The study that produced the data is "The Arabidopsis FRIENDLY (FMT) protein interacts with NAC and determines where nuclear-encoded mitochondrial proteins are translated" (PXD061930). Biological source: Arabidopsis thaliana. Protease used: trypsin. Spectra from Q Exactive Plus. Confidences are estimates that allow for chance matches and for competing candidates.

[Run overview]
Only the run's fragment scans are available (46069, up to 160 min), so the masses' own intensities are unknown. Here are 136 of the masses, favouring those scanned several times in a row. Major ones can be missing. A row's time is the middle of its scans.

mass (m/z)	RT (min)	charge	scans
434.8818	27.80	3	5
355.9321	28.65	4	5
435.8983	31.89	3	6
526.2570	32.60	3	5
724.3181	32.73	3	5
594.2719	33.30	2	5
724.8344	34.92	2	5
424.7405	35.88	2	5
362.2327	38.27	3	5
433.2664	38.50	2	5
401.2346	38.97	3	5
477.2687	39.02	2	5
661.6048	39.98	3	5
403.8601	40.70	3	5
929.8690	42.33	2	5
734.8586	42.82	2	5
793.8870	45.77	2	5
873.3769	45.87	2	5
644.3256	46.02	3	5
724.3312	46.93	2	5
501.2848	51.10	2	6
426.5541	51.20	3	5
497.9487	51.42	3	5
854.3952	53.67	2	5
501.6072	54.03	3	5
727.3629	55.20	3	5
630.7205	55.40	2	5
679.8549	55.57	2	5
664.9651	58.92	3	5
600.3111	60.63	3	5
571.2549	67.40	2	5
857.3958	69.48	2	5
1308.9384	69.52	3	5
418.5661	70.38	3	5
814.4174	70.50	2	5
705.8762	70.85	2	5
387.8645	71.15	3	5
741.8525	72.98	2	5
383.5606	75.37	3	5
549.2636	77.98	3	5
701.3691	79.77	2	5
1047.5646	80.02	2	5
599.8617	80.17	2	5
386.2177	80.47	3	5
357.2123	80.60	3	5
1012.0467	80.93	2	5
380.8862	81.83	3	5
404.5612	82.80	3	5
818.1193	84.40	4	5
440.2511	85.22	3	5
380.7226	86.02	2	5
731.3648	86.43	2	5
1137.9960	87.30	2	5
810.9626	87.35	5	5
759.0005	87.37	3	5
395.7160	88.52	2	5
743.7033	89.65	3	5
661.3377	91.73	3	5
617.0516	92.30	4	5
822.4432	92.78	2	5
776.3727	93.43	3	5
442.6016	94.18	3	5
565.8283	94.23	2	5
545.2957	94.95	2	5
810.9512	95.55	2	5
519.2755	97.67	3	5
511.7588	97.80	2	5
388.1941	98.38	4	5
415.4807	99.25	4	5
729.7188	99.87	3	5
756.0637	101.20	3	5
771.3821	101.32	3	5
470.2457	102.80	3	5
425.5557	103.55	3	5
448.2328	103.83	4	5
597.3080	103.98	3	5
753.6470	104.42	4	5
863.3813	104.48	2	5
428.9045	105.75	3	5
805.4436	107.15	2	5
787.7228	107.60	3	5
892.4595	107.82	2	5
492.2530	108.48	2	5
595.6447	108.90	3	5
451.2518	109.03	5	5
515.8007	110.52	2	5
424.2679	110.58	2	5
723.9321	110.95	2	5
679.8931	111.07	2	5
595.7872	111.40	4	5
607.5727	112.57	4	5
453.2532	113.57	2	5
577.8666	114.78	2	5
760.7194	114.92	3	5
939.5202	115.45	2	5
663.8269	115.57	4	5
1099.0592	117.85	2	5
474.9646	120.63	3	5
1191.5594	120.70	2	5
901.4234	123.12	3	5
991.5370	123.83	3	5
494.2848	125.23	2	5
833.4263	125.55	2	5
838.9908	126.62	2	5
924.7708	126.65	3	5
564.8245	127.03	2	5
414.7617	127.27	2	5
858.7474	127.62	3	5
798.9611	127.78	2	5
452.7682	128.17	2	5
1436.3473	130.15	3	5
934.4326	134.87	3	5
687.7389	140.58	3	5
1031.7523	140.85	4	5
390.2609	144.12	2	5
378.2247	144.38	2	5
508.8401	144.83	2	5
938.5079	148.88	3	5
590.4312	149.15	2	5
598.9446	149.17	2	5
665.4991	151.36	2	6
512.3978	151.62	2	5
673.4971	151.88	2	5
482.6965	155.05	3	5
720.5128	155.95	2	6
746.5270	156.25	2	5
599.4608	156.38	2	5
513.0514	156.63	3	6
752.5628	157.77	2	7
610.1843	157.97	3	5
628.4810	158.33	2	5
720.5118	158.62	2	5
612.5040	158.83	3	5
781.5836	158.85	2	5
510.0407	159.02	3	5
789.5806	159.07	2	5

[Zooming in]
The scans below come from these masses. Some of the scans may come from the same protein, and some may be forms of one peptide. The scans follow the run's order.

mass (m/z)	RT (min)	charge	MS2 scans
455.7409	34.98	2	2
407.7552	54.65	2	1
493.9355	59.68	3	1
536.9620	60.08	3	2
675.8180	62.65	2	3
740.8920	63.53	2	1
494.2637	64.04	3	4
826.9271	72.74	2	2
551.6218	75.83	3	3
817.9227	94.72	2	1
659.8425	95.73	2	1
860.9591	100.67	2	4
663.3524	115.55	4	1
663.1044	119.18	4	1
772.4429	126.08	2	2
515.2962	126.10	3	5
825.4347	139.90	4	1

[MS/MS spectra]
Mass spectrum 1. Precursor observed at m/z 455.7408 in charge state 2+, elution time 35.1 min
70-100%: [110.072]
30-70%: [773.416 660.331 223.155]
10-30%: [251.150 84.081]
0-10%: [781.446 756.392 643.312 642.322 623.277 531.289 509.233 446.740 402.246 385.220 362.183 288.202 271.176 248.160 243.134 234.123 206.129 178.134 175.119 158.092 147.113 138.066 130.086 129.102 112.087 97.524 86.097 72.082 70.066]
Assigned peaks: [(175.119, "y1"), (288.202, "y2"), (402.246, "y3"), (531.289, "y4"), (660.331, "y5"), (773.416, "y6"), (251.150, "b2"), (509.233, "b4"), (623.277, "b5"), (158.092, "y1-NH3"), (271.176, "y2-NH3"), (385.220, "y3-NH3"), (642.322, "y5-H2O"), (756.392, "y6-NH3"), (362.183, "b3-H2O"), (223.155, "a2"), (446.740, "p-H2O(2+)"), (243.134, "LE internal"), (86.097, "immonium L/I"), (110.072, "immonium H"), (112.087, "immonium R-NH3")]
Top candidate: HLEENLR
Probability: 99%
From: Phenylalanine ammonia-lyase 1 (PAL1, P35510) (or a close relative)

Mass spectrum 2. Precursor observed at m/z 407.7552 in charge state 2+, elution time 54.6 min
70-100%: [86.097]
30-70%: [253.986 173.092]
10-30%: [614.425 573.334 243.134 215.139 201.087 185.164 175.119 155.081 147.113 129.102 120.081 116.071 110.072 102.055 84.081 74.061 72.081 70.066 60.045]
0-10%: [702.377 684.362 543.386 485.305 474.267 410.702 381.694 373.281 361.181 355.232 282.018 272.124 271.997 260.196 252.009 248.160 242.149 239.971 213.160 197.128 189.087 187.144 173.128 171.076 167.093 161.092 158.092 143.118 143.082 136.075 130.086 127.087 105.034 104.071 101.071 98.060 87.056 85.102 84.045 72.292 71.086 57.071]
Assigned peaks: [(147.113, "y1"), (260.196, "y2"), (373.281, "y3"), (543.386, "y5"), (614.425, "y6"), (201.087, "b2"), (272.124, "b3"), (129.102, "y1-H2O"), (130.086, "y1-NH3"), (173.092, "a2"), (242.149, "AAV internal"), (355.232, "AAVL internal"), (72.081, "immonium V"), (84.045, "immonium E-H2O"), (84.081, "immonium K-NH3"), (86.097, "immonium L/I"), (102.055, "immonium E")]
Top candidate: AEAAVLLK
Probability: 98%
From: Vacuolar protein sorting-associated protein 51 homolog (VPS51, Q0WQ75)

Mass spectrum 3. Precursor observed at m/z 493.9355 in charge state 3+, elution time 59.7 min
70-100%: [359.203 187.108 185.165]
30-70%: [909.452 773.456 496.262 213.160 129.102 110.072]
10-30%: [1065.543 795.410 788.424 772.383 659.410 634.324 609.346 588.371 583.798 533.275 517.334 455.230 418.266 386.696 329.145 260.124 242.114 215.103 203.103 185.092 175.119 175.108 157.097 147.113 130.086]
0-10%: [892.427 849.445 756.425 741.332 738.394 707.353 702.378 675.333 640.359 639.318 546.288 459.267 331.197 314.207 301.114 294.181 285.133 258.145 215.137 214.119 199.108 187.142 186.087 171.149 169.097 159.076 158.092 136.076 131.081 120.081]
Assigned peaks: [(175.119, "y1"), (359.203, "y3"), (496.262, "y4"), (609.346, "y5"), (738.394, "y6"), (795.410, "y7"), (909.452, "y8"), (455.230, "y8(2+)"), (1065.543, "y10"), (533.275, "y10(2+)"), (583.798, "y11(2+)"), (634.324, "y12(2+)"), (213.160, "b2"), (314.207, "b3"), (158.092, "y1-NH3"), (892.427, "y8-NH3"), (185.165, "a2"), (129.102, "GV-CO internal"), (131.081, "TG-CO internal"), (157.097, "GV internal"), (159.076, "TG internal"), (175.108, "TT-CO internal"), (185.092, "PS internal"), (187.142, "LT-CO internal"), (203.103, "TT internal"), (214.119, "VN internal"), (215.137, "LT internal"), (242.114, "TTG-H2O internal"), (258.145, "TGV internal"), (260.124, "TTG internal"), (301.114, "NGE internal"), (110.072, "immonium H")]
Top candidate: VLTTGVNGELHPSR
Probability: 99%
From: Phenylalanine ammonia-lyase 1 (PAL1, P35510)
Likely also present: DVNAAVGTIK [z=2] - y1 147.113, b2 215.103, b3 329.145, y4 418.266, y5 517.334, y6 588.371, y7 659.410, y8 773.456

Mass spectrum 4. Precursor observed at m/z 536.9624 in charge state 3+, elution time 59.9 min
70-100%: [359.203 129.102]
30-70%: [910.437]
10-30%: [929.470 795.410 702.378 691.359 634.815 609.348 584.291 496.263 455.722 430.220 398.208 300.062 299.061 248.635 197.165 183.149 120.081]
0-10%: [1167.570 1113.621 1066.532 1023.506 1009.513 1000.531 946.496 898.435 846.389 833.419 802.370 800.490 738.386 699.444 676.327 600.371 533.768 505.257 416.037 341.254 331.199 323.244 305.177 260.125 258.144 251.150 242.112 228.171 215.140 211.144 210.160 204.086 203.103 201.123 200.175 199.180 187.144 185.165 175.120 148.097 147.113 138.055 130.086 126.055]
Against scan 3, this peptide measures about 129.08 Da heavier. Shared peaks include that scan's y1, y3, y4, y5, y6 and y7.
Assigned peaks: [(175.120, "y1"), (359.203, "y3"), (496.263, "y4"), (248.635, "y4(2+)"), (609.348, "y5"), (305.177, "y5(2+)"), (738.386, "y6"), (795.410, "y7"), (398.208, "y7(2+)"), (910.437, "y8"), (455.722, "y8(2+)"), (1009.513, "y9"), (505.257, "y9(2+)"), (1066.532, "y10"), (533.768, "y10(2+)"), (1167.570, "y11"), (584.291, "y11(2+)"), (634.815, "y12(2+)"), (691.359, "y13(2+)"), (228.171, "b2"), (341.254, "b3"), (600.371, "b6"), (699.444, "b7"), (1000.531, "b10"), (1113.621, "b11"), (210.160, "b2-H2O"), (211.144, "b2-NH3"), (323.244, "b3-H2O"), (200.175, "a2"), (187.144, "LT-CO internal"), (203.103, "TT internal"), (215.140, "LT internal"), (242.112, "TTG-H2O internal"), (251.150, "LH internal"), (258.144, "TGV internal"), (260.125, "TTG internal")]
Top candidate: KVLTTGVN[+0.9840]GELHPSR
Probability: 99%
From: Phenylalanine ammonia-lyase 1 (PAL1, P35510)

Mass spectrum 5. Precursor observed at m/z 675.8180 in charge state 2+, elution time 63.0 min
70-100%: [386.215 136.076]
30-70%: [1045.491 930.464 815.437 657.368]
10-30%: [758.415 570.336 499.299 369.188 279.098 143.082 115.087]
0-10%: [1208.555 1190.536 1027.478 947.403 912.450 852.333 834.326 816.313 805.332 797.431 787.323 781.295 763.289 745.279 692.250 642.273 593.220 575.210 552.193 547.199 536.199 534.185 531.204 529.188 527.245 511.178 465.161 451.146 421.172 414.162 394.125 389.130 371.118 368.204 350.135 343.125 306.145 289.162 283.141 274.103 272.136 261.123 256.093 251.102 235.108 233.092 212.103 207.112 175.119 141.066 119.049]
Assigned peaks: [(175.119, "y1"), (289.162, "y2"), (386.215, "y3"), (499.299, "y4"), (570.336, "y5"), (657.368, "y6"), (758.415, "y7"), (815.437, "y8"), (930.464, "y9"), (1045.491, "y10"), (1208.555, "y11"), (143.082, "b2"), (306.145, "b3"), (421.172, "b4"), (536.199, "b5"), (593.220, "b6"), (781.295, "b8"), (852.333, "b9"), (272.136, "y2-NH3"), (368.204, "y3-H2O"), (369.188, "y3-NH3"), (797.431, "y8-H2O"), (912.450, "y9-H2O"), (1027.478, "y10-H2O"), (1190.536, "y11-H2O"), (575.210, "b6-H2O"), (763.289, "b8-H2O"), (834.326, "b9-H2O"), (947.403, "b10-H2O"), (115.087, "a2"), (207.112, "AY-CO internal"), (212.103, "PN internal"), (235.108, "AY internal"), (251.102, "YD-CO internal"), (256.093, "N[+0.9840]GT-H2O internal"), (274.103, "N[+0.9840]GT internal"), (279.098, "YD internal"), (350.135, "AYD internal"), (389.130, "DN[+0.9840]GT internal"), (394.125, "YDN[+0.9840] internal"), (451.146, "YDN[+0.9840]G internal"), (465.161, "AYDN[+0.9840] internal"), (136.076, "immonium Y")]
Top candidate: AAYDN[+0.9840]GTSAIPNR
Probability: 99%
From: Phenylalanine ammonia-lyase 1 (PAL1, P35510)

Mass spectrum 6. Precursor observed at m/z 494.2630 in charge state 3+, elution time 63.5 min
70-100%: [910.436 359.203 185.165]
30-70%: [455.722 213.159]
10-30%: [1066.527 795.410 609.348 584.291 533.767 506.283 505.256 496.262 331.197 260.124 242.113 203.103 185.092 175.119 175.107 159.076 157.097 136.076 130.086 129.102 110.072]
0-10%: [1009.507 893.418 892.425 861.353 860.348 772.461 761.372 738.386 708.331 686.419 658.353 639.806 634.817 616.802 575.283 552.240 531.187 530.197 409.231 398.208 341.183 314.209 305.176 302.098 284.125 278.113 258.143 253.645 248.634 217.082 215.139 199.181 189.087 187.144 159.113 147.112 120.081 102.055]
Against scan 3, the neutral mass is about 0.98 Da heavier. Recurring here: scan 3's b2, b3, y1, y3, y4, y5, y6 and y7. Moved by the same mass, divided by the ion's charge: scan 3's y8 to 910.436, y8(2+) to 455.722, y10 to 1066.527, y10(2+) to 533.767, y11(2+) to 584.291.
Assigned peaks: [(175.119, "y1"), (359.203, "y3"), (496.262, "y4"), (248.634, "y4(2+)"), (609.348, "y5"), (305.176, "y5(2+)"), (738.386, "y6"), (795.410, "y7"), (398.208, "y7(2+)"), (910.436, "y8"), (455.722, "y8(2+)"), (1009.507, "y9"), (505.256, "y9(2+)"), (1066.527, "y10"), (533.767, "y10(2+)"), (584.291, "y11(2+)"), (634.817, "y12(2+)"), (213.159, "b2"), (314.209, "b3"), (892.425, "y8-H2O"), (893.418, "y8-NH3"), (575.283, "y11-H2O(2+)"), (185.165, "a2"), (129.102, "GV-CO internal"), (157.097, "GV internal"), (159.076, "TG internal"), (175.107, "TT-CO internal"), (185.092, "PS internal"), (187.144, "LT-CO internal"), (203.103, "TT internal"), (215.139, "LT internal"), (242.113, "TTG-H2O internal"), (258.143, "TGV internal"), (260.124, "TTG internal"), (302.098, "N[+0.9840]GE internal"), (102.055, "immonium E"), (110.072, "immonium H")]
Top candidate: VLTTGVN[+0.9840]GELHPSR
Probability: 99%
From: Phenylalanine ammonia-lyase 1 (PAL1, P35510)

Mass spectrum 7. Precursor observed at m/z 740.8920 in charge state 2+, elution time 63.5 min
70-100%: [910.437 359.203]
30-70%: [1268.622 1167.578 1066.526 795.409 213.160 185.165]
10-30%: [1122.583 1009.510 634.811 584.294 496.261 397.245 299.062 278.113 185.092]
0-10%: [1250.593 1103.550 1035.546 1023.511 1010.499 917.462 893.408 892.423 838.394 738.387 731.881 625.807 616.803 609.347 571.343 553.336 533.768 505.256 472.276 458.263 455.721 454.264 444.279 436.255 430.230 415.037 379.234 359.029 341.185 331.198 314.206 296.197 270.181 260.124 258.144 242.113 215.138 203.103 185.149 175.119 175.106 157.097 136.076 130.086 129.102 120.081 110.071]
Same neutral mass as scan 6, in a different charge state and at about the same time. Shared peaks include that scan's y8, y8(2+), y9, y9(2+), y10, y10(2+), y11(2+) and y12(2+).
Assigned peaks: [(175.119, "y1"), (359.203, "y3"), (496.261, "y4"), (609.347, "y5"), (738.387, "y6"), (795.409, "y7"), (910.437, "y8"), (455.721, "y8(2+)"), (1009.510, "y9"), (505.256, "y9(2+)"), (1066.526, "y10"), (533.768, "y10(2+)"), (1167.578, "y11"), (584.294, "y11(2+)"), (1268.622, "y12"), (634.811, "y12(2+)"), (213.160, "b2"), (314.206, "b3"), (472.276, "b5"), (571.343, "b6"), (1122.583, "b11"), (892.423, "y8-H2O"), (893.408, "y8-NH3"), (625.807, "y12-H2O(2+)"), (296.197, "b3-H2O"), (397.245, "b4-H2O"), (454.264, "b5-H2O"), (553.336, "b6-H2O"), (185.165, "a2"), (444.279, "a5"), (731.881, "p-H2O(2+)"), (129.102, "GV-CO internal"), (157.097, "GV internal"), (175.106, "TT-CO internal"), (185.092, "PS internal"), (203.103, "TT internal"), (215.138, "LT internal"), (242.113, "TTG-H2O internal"), (258.144, "TGV internal"), (260.124, "TTG internal"), (110.071, "immonium H")]
Top candidate: VLTTGVN[+0.9840]GELHPSR
Probability: 99%
From: Phenylalanine ammonia-lyase 1 (PAL1, P35510)

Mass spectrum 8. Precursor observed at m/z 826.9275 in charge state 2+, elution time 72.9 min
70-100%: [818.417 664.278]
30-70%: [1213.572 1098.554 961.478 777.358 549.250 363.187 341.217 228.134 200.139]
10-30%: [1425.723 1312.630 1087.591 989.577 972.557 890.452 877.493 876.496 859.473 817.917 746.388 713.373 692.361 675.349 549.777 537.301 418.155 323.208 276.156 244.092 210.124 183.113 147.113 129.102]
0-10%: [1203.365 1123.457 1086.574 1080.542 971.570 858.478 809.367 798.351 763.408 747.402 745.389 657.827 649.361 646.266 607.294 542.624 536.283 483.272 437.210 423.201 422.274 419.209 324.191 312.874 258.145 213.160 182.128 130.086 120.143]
Assigned peaks: [(147.113, "y1"), (276.156, "y2"), (363.187, "y3"), (549.250, "y5"), (664.278, "y6"), (777.358, "y7"), (890.452, "y8"), (961.478, "y9"), (1098.554, "y10"), (549.777, "y10(2+)"), (1213.572, "y11"), (607.294, "y11(2+)"), (1312.630, "y12"), (1425.723, "y13"), (713.373, "y13(2+)"), (228.134, "b2"), (341.217, "b3"), (692.361, "b6"), (763.408, "b7"), (876.496, "b8"), (989.577, "b9"), (129.102, "y1-H2O"), (130.086, "y1-NH3"), (258.145, "y2-H2O"), (646.266, "y6-H2O"), (437.210, "y8-NH3(2+)"), (1080.542, "y10-H2O"), (210.124, "b2-H2O"), (323.208, "b3-H2O"), (324.191, "b3-NH3"), (422.274, "b4-H2O"), (537.301, "b5-H2O"), (675.349, "b6-NH3"), (745.389, "b7-H2O"), (746.388, "b7-NH3"), (858.478, "b8-H2O"), (859.473, "b8-NH3"), (971.570, "b9-H2O"), (972.557, "b9-NH3"), (1087.591, "b10-NH3"), (200.139, "a2"), (817.917, "p-H2O(2+)"), (818.417, "p-NH3(2+)"), (213.160, "VI internal"), (423.201, "VDHA internal")]
Top candidate: QVIVDHALIN[+0.9840]GESEK
Probability: 99%
From: Phenylalanine ammonia-lyase 1 (PAL1, P35510)

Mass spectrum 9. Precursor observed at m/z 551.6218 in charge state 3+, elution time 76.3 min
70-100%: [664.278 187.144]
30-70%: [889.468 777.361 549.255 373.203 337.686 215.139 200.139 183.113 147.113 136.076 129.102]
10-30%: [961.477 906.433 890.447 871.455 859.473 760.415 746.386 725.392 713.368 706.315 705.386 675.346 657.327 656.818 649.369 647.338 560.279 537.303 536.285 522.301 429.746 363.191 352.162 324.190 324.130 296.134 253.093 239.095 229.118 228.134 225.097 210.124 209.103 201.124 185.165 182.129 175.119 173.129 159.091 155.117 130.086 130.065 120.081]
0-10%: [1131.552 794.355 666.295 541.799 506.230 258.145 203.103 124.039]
The same neutral mass as scan 8, in a different charge state, but 3 min later. Recurring here: scan 8's y1, y3, y5, y6, y7, y8, y9 and y13(2+).
Assigned peaks: [(147.113, "y1"), (363.191, "y3"), (549.255, "y5"), (664.278, "y6"), (777.361, "y7"), (890.447, "y8"), (961.477, "y9"), (656.818, "y12(2+)"), (713.368, "y13(2+)"), (228.134, "b2"), (129.102, "y1-H2O"), (130.086, "y1-NH3"), (258.145, "y2-H2O"), (324.130, "y6-NH3(2+)"), (210.124, "b2-H2O"), (324.190, "b3-NH3"), (537.303, "b5-H2O"), (675.346, "b6-NH3"), (337.686, "b6-H2O(2+)"), (746.386, "b7-NH3"), (373.203, "b7-H2O(2+)"), (859.473, "b8-NH3"), (429.746, "b8-H2O(2+)"), (200.139, "a2"), (201.124, "IN[+0.9840]-CO internal"), (209.103, "HA internal"), (225.097, "DH-CO internal"), (229.118, "IN[+0.9840] internal"), (253.093, "DH internal"), (352.162, "VDH internal")]
Top candidate: QVIVDHALIN[+0.9840]GESEK
Probability: 99%
From: Phenylalanine ammonia-lyase 1 (PAL1, P35510)

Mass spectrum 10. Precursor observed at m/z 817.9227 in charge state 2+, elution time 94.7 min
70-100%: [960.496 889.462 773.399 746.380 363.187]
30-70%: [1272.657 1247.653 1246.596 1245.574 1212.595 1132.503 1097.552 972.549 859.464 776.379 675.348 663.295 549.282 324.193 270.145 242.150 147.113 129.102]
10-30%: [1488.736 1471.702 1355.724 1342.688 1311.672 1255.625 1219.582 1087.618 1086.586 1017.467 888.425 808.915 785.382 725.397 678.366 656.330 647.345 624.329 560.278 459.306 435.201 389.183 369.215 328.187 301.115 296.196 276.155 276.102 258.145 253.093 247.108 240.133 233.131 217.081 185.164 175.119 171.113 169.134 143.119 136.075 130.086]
Relative to scan 8, this peptide measures about 18.01 Da lighter. The peaks in common include that scan's y1, y2 and y3.
Assigned peaks: [(147.113, "y1"), (276.155, "y2"), (363.187, "y3"), (663.295, "y6"), (776.379, "y7"), (889.462, "y8"), (960.496, "y9"), (1097.552, "y10"), (549.282, "y10(2+)"), (1212.595, "y11"), (1311.672, "y12"), (656.330, "y12(2+)"), (324.193, "b3"), (675.348, "b6"), (746.380, "b7"), (859.464, "b8"), (972.549, "b9"), (1086.586, "b10"), (1272.657, "b12"), (1488.736, "b14"), (129.102, "y1-H2O"), (130.086, "y1-NH3"), (258.145, "y2-H2O"), (1255.625, "b12-NH3"), (1471.702, "b14-NH3"), (296.196, "a3"), (808.915, "p-H2O(2+)"), (217.081, "ES internal"), (253.093, "DH internal"), (301.115, "NGE internal"), (328.187, "IVD internal")]
Top candidate: [-17.0265]-QVIVDHALINGESEK
Probability: 99%
From: Phenylalanine ammonia-lyase 1 (PAL1, P35510)
Likely also present: LGAM[+15.9949]LDEDPQLMER [z=2] - b2 171.113, y1 175.119, b3 242.150, b4 389.183, y3 435.201, y6 773.399, y7 888.425, y8 1017.467, y10 1245.574

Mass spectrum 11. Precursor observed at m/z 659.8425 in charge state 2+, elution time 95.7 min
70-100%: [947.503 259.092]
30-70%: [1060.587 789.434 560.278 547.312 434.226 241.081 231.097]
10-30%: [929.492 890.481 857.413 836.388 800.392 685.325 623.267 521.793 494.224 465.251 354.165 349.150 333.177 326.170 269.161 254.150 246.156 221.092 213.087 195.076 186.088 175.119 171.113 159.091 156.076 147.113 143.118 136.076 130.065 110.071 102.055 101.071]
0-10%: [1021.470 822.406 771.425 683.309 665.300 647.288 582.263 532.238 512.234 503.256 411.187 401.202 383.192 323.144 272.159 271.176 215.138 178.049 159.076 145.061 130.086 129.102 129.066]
Assigned peaks: [(147.113, "y1"), (333.177, "y3"), (434.226, "y4"), (547.312, "y5"), (789.434, "y7"), (890.481, "y8"), (947.503, "y9"), (1060.587, "y10"), (259.092, "b2"), (129.102, "y1-H2O"), (130.086, "y1-NH3"), (771.425, "y7-H2O"), (929.492, "y9-H2O"), (465.251, "y9-H2O(2+)"), (521.793, "y10-H2O(2+)"), (241.081, "b2-H2O"), (354.165, "b3-H2O"), (411.187, "b4-H2O"), (512.234, "b5-H2O"), (102.055, "a1"), (231.097, "a2"), (143.118, "LG-CO internal"), (159.076, "GT internal"), (171.113, "LG internal"), (215.138, "LT internal"), (254.150, "LGT-H2O internal"), (272.159, "LGT internal"), (401.202, "ELGT internal")]
Top candidate: EELGTELLTGEK
Probability: 99%
From: Phenylalanine ammonia-lyase 1 (PAL1, P35510)

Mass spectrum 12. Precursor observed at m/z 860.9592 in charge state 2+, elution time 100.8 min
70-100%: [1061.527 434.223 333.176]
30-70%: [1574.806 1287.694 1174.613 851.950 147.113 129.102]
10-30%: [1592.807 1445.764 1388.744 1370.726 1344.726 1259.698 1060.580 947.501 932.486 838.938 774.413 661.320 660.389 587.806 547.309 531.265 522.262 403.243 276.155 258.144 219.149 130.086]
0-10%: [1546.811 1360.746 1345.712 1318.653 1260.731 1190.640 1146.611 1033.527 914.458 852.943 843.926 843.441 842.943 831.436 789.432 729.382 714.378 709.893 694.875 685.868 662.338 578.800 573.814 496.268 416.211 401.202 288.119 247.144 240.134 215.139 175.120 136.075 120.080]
Relative to scan 11, the neutral mass is about 402.23 Da heavier. Recurring here: that scan's y1, y3, y4, y5, y7, y9 and y10.
Assigned peaks: [(147.113, "y1"), (276.155, "y2"), (333.176, "y3"), (434.223, "y4"), (547.309, "y5"), (660.389, "y6"), (789.432, "y7"), (947.501, "y9"), (1060.580, "y10"), (247.144, "b2"), (403.243, "b3"), (774.413, "b6"), (831.436, "b7"), (932.486, "b8"), (1061.527, "b9"), (531.265, "b9(2+)"), (1174.613, "b10"), (587.806, "b10(2+)"), (1287.694, "b11"), (1388.744, "b12"), (694.875, "b12(2+)"), (1445.764, "b13"), (1574.806, "b14"), (129.102, "y1-H2O"), (130.086, "y1-NH3"), (258.144, "y2-H2O"), (416.211, "y4-H2O"), (729.382, "y13-NH3(2+)"), (522.262, "b9-H2O(2+)"), (578.800, "b10-H2O(2+)"), (1370.726, "b12-H2O"), (685.868, "b12-H2O(2+)"), (714.378, "b13-H2O(2+)"), (219.149, "a2"), (1033.527, "a9"), (1146.611, "a10"), (1259.698, "a11"), (1360.746, "a12"), (1546.811, "a14"), (851.950, "p-H2O(2+)"), (215.139, "LT internal"), (288.119, "GTE internal"), (401.202, "ELGT internal"), (120.080, "immonium F")]
Top candidate: FVREELGTELLTGEK
Probability: 99%
From: Phenylalanine ammonia-lyase 1 (PAL1, P35510)

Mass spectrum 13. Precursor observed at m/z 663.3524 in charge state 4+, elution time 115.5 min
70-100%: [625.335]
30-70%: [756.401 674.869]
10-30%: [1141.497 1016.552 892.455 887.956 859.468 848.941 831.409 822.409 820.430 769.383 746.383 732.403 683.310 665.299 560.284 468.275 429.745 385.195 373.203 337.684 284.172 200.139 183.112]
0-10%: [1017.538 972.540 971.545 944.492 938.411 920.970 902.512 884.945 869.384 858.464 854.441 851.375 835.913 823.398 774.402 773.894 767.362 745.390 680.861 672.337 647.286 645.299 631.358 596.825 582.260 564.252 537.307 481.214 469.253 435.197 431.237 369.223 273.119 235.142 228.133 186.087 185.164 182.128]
Assigned peaks: [(284.172, "y2"), (431.237, "y3"), (631.358, "y5"), (732.403, "y6"), (902.512, "y8"), (1016.552, "y9"), (680.861, "y12(2+)"), (745.390, "y13(2+)"), (773.894, "y14(2+)"), (831.409, "y15(2+)"), (887.956, "y16(2+)"), (944.492, "y17(2+)"), (228.133, "b2"), (822.409, "y15-H2O(2+)"), (537.307, "b5-H2O"), (337.684, "b6-H2O(2+)"), (746.383, "b7-NH3"), (373.203, "b7-H2O(2+)"), (859.468, "b8-NH3"), (429.745, "b8-H2O(2+)"), (972.540, "b9-NH3"), (200.139, "a2"), (774.402, "y14(2+) isotope")]
Top candidate: QVIVDHALIN[+0.9840]GESEKNAVTSIFHK
Probability: 98%
From: Phenylalanine ammonia-lyase 1 (PAL1, P35510)

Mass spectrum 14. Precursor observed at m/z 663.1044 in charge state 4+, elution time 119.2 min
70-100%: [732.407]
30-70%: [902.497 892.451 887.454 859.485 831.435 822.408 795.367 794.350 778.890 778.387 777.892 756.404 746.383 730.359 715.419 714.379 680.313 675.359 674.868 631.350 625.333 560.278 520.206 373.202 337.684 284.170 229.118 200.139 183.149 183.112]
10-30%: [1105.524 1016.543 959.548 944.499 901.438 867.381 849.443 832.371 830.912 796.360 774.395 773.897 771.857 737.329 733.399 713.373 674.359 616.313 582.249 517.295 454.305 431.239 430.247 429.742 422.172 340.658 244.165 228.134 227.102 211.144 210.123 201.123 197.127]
Relative to scan 13, the neutral mass is about 0.99 Da lighter. Shared peaks include that scan's b2, y2, y3, y5, y6, y8, y9 and y14(2+). Shifted by that mass, divided by the ion's charge: that scan's y15(2+) to 830.912, y16(2+) to 887.454.
Assigned peaks: [(284.170, "y2"), (431.239, "y3"), (631.350, "y5"), (732.407, "y6"), (902.497, "y8"), (1016.543, "y9"), (773.897, "y14(2+)"), (830.912, "y15(2+)"), (887.454, "y16(2+)"), (228.134, "b2"), (714.379, "y6-H2O"), (822.408, "y15-NH3(2+)"), (210.123, "b2-H2O"), (674.359, "b6-H2O"), (337.684, "b6-H2O(2+)"), (746.383, "b7-NH3"), (373.202, "b7-H2O(2+)"), (429.742, "b8-H2O(2+)"), (901.438, "b17-NH3(2+)"), (200.139, "a2"), (430.247, "b8-H2O(2+) isotope"), (774.395, "y14(2+) isotope")]
Top candidate: QVIVDHALINGESEKNAVTSIFHK
Probability: 90%
From: Phenylalanine ammonia-lyase 1 (PAL1, P35510)

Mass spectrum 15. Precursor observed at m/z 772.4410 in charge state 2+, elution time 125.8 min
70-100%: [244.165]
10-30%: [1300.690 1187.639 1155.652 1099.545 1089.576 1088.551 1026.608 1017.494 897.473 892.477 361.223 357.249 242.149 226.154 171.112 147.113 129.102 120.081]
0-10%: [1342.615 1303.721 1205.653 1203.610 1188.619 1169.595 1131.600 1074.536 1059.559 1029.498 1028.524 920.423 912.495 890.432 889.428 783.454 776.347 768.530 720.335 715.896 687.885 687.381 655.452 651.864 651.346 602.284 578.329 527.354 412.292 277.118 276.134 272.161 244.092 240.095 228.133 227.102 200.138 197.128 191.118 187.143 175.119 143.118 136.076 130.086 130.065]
Assigned peaks: [(147.113, "y1"), (244.165, "y2"), (357.249, "y3"), (527.354, "y5"), (655.452, "y6"), (768.530, "y7"), (1026.608, "y9"), (1155.652, "y10"), (578.329, "y10(2+)"), (651.864, "y11(2+)"), (687.381, "y12(2+)"), (715.896, "y13(2+)"), (171.112, "b2"), (242.149, "b3"), (776.347, "b7"), (889.428, "b8"), (1088.551, "b10"), (1187.639, "b11"), (1300.690, "b12"), (129.102, "y1-H2O"), (130.086, "y1-NH3"), (226.154, "y2-H2O"), (143.118, "a2"), (200.138, "KA internal"), (276.134, "GAF internal"), (277.118, "FE internal"), (412.292, "LKAV internal"), (120.081, "immonium F"), (687.885, "y12(2+) isotope"), (890.432, "b8 isotope")]
Top candidate: IGAFEEELKAVLPK
Probability: 99%
From: Phenylalanine ammonia-lyase 1 (PAL1, P35510) (or a close relative)

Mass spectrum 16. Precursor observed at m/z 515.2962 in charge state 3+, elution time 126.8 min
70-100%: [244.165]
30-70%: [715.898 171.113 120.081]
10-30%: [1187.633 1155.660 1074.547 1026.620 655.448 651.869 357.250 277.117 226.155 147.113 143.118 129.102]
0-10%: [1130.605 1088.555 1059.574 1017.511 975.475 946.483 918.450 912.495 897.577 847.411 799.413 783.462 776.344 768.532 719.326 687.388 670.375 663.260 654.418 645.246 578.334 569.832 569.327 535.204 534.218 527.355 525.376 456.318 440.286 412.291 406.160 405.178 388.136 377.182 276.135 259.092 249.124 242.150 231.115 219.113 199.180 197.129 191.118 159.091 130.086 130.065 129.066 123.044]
Same neutral mass as scan 15, at another charge. Recurring here: that scan's y6, y7, y9, y10, y10(2+), y11(2+), y12(2+) and y13(2+).
Assigned peaks: [(147.113, "y1"), (244.165, "y2"), (357.250, "y3"), (456.318, "y4"), (527.355, "y5"), (655.448, "y6"), (768.532, "y7"), (897.577, "y8"), (1026.620, "y9"), (1155.660, "y10"), (578.334, "y10(2+)"), (651.869, "y11(2+)"), (687.388, "y12(2+)"), (715.898, "y13(2+)"), (171.113, "b2"), (242.150, "b3"), (776.344, "b7"), (1088.555, "b10"), (1187.633, "b11"), (129.102, "y1-H2O"), (130.086, "y1-NH3"), (226.155, "y2-H2O"), (440.286, "y8-H2O(2+)"), (569.327, "y10-H2O(2+)"), (143.118, "a2"), (129.066, "GA internal"), (191.118, "AF-CO internal"), (219.113, "AF internal"), (249.124, "FE-CO internal"), (259.092, "EE internal"), (276.135, "GAF internal"), (277.117, "FE internal"), (388.136, "EEE internal"), (405.178, "GAFE internal"), (406.160, "FEE internal"), (412.291, "LKAV internal"), (535.204, "FEEE internal"), (120.081, "immonium F")]
Top candidate: IGAFEEELKAVLPK
Probability: 99%
From: Phenylalanine ammonia-lyase 1 (PAL1, P35510) (or a close relative)

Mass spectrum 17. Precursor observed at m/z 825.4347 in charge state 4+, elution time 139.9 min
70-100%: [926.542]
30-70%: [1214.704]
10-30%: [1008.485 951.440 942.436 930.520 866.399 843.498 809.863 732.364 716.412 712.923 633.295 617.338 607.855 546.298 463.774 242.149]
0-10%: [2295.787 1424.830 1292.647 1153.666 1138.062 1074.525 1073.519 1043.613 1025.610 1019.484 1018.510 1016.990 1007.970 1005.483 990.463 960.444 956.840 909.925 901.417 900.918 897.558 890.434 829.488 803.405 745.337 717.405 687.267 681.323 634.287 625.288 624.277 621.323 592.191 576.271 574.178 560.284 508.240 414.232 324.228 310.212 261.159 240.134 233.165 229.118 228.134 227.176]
Assigned peaks: [(546.298, "y5"), (617.338, "y6"), (716.412, "y7"), (829.488, "y8"), (926.542, "y9"), (463.774, "y9(2+)"), (1025.610, "y10"), (1153.666, "y11"), (624.277, "b12(2+)"), (745.337, "b14(2+)"), (809.863, "b15(2+)"), (866.399, "b16(2+)"), (909.925, "b17(2+)"), (960.444, "b18(2+)"), (1016.990, "b19(2+)"), (1073.519, "b20(2+)"), (900.918, "b17-H2O(2+)"), (951.440, "b18-H2O(2+)"), (1007.970, "b19-H2O(2+)"), (227.176, "LL internal"), (228.134, "QV internal"), (229.118, "VE internal"), (242.149, "LQ internal"), (310.212, "VPL internal"), (901.417, "b17-H2O(2+) isotope")]
Top candidate: GGMVHPHTSVEDLEELSTLLQVPLVAGTVNR
Probability: 90%
From: Eukaryotic translation initiation factor 6-2 (EIF6-2, Q9M060)

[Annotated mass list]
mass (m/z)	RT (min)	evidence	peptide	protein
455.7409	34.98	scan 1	HLEENLR	PAL1 (or a close relative)
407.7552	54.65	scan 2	AEAAVLLK	VPS51
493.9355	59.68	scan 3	VLTTGVNGELHPSR	PAL1
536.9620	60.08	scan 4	KVLTTGVN[+0.9840]GELHPSR	PAL1
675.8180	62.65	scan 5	AAYDN[+0.9840]GTSAIPNR	PAL1
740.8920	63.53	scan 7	VLTTGVN[+0.9840]GELHPSR	PAL1
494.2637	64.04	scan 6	VLTTGVN[+0.9840]GELHPSR	PAL1
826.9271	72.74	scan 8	QVIVDHALIN[+0.9840]GESEK	PAL1
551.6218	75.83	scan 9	QVIVDHALIN[+0.9840]GESEK	PAL1
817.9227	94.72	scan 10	[-17.0265]-QVIVDHALINGESEK	PAL1
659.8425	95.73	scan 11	EELGTELLTGEK	PAL1
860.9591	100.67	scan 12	FVREELGTELLTGEK	PAL1
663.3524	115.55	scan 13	QVIVDHALIN[+0.9840]GESEKNAVTSIFHK	PAL1
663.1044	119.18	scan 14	QVIVDHALINGESEKNAVTSIFHK	PAL1
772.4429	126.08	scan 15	IGAFEEELKAVLPK	PAL1 (or a close relative)
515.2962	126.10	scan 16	IGAFEEELKAVLPK	PAL1 (or a close relative)
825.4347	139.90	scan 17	GGMVHPHTSVEDLEELSTLLQVPLVAGTVNR	EIF6-2

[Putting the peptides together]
- Scans 1, 3, 4, 5, 6, 7, 8, 9, 10, 11, 12, 13, 14, 15 and 16: 9 peptides of Phenylalanine ammonia-lyase 1 (PAL1, P35510). These scans cover residues 536-542, 555-569, 604-641, 648-660 and 672-686 of its 725 residues. 2 of the peptides could also come from a close relative.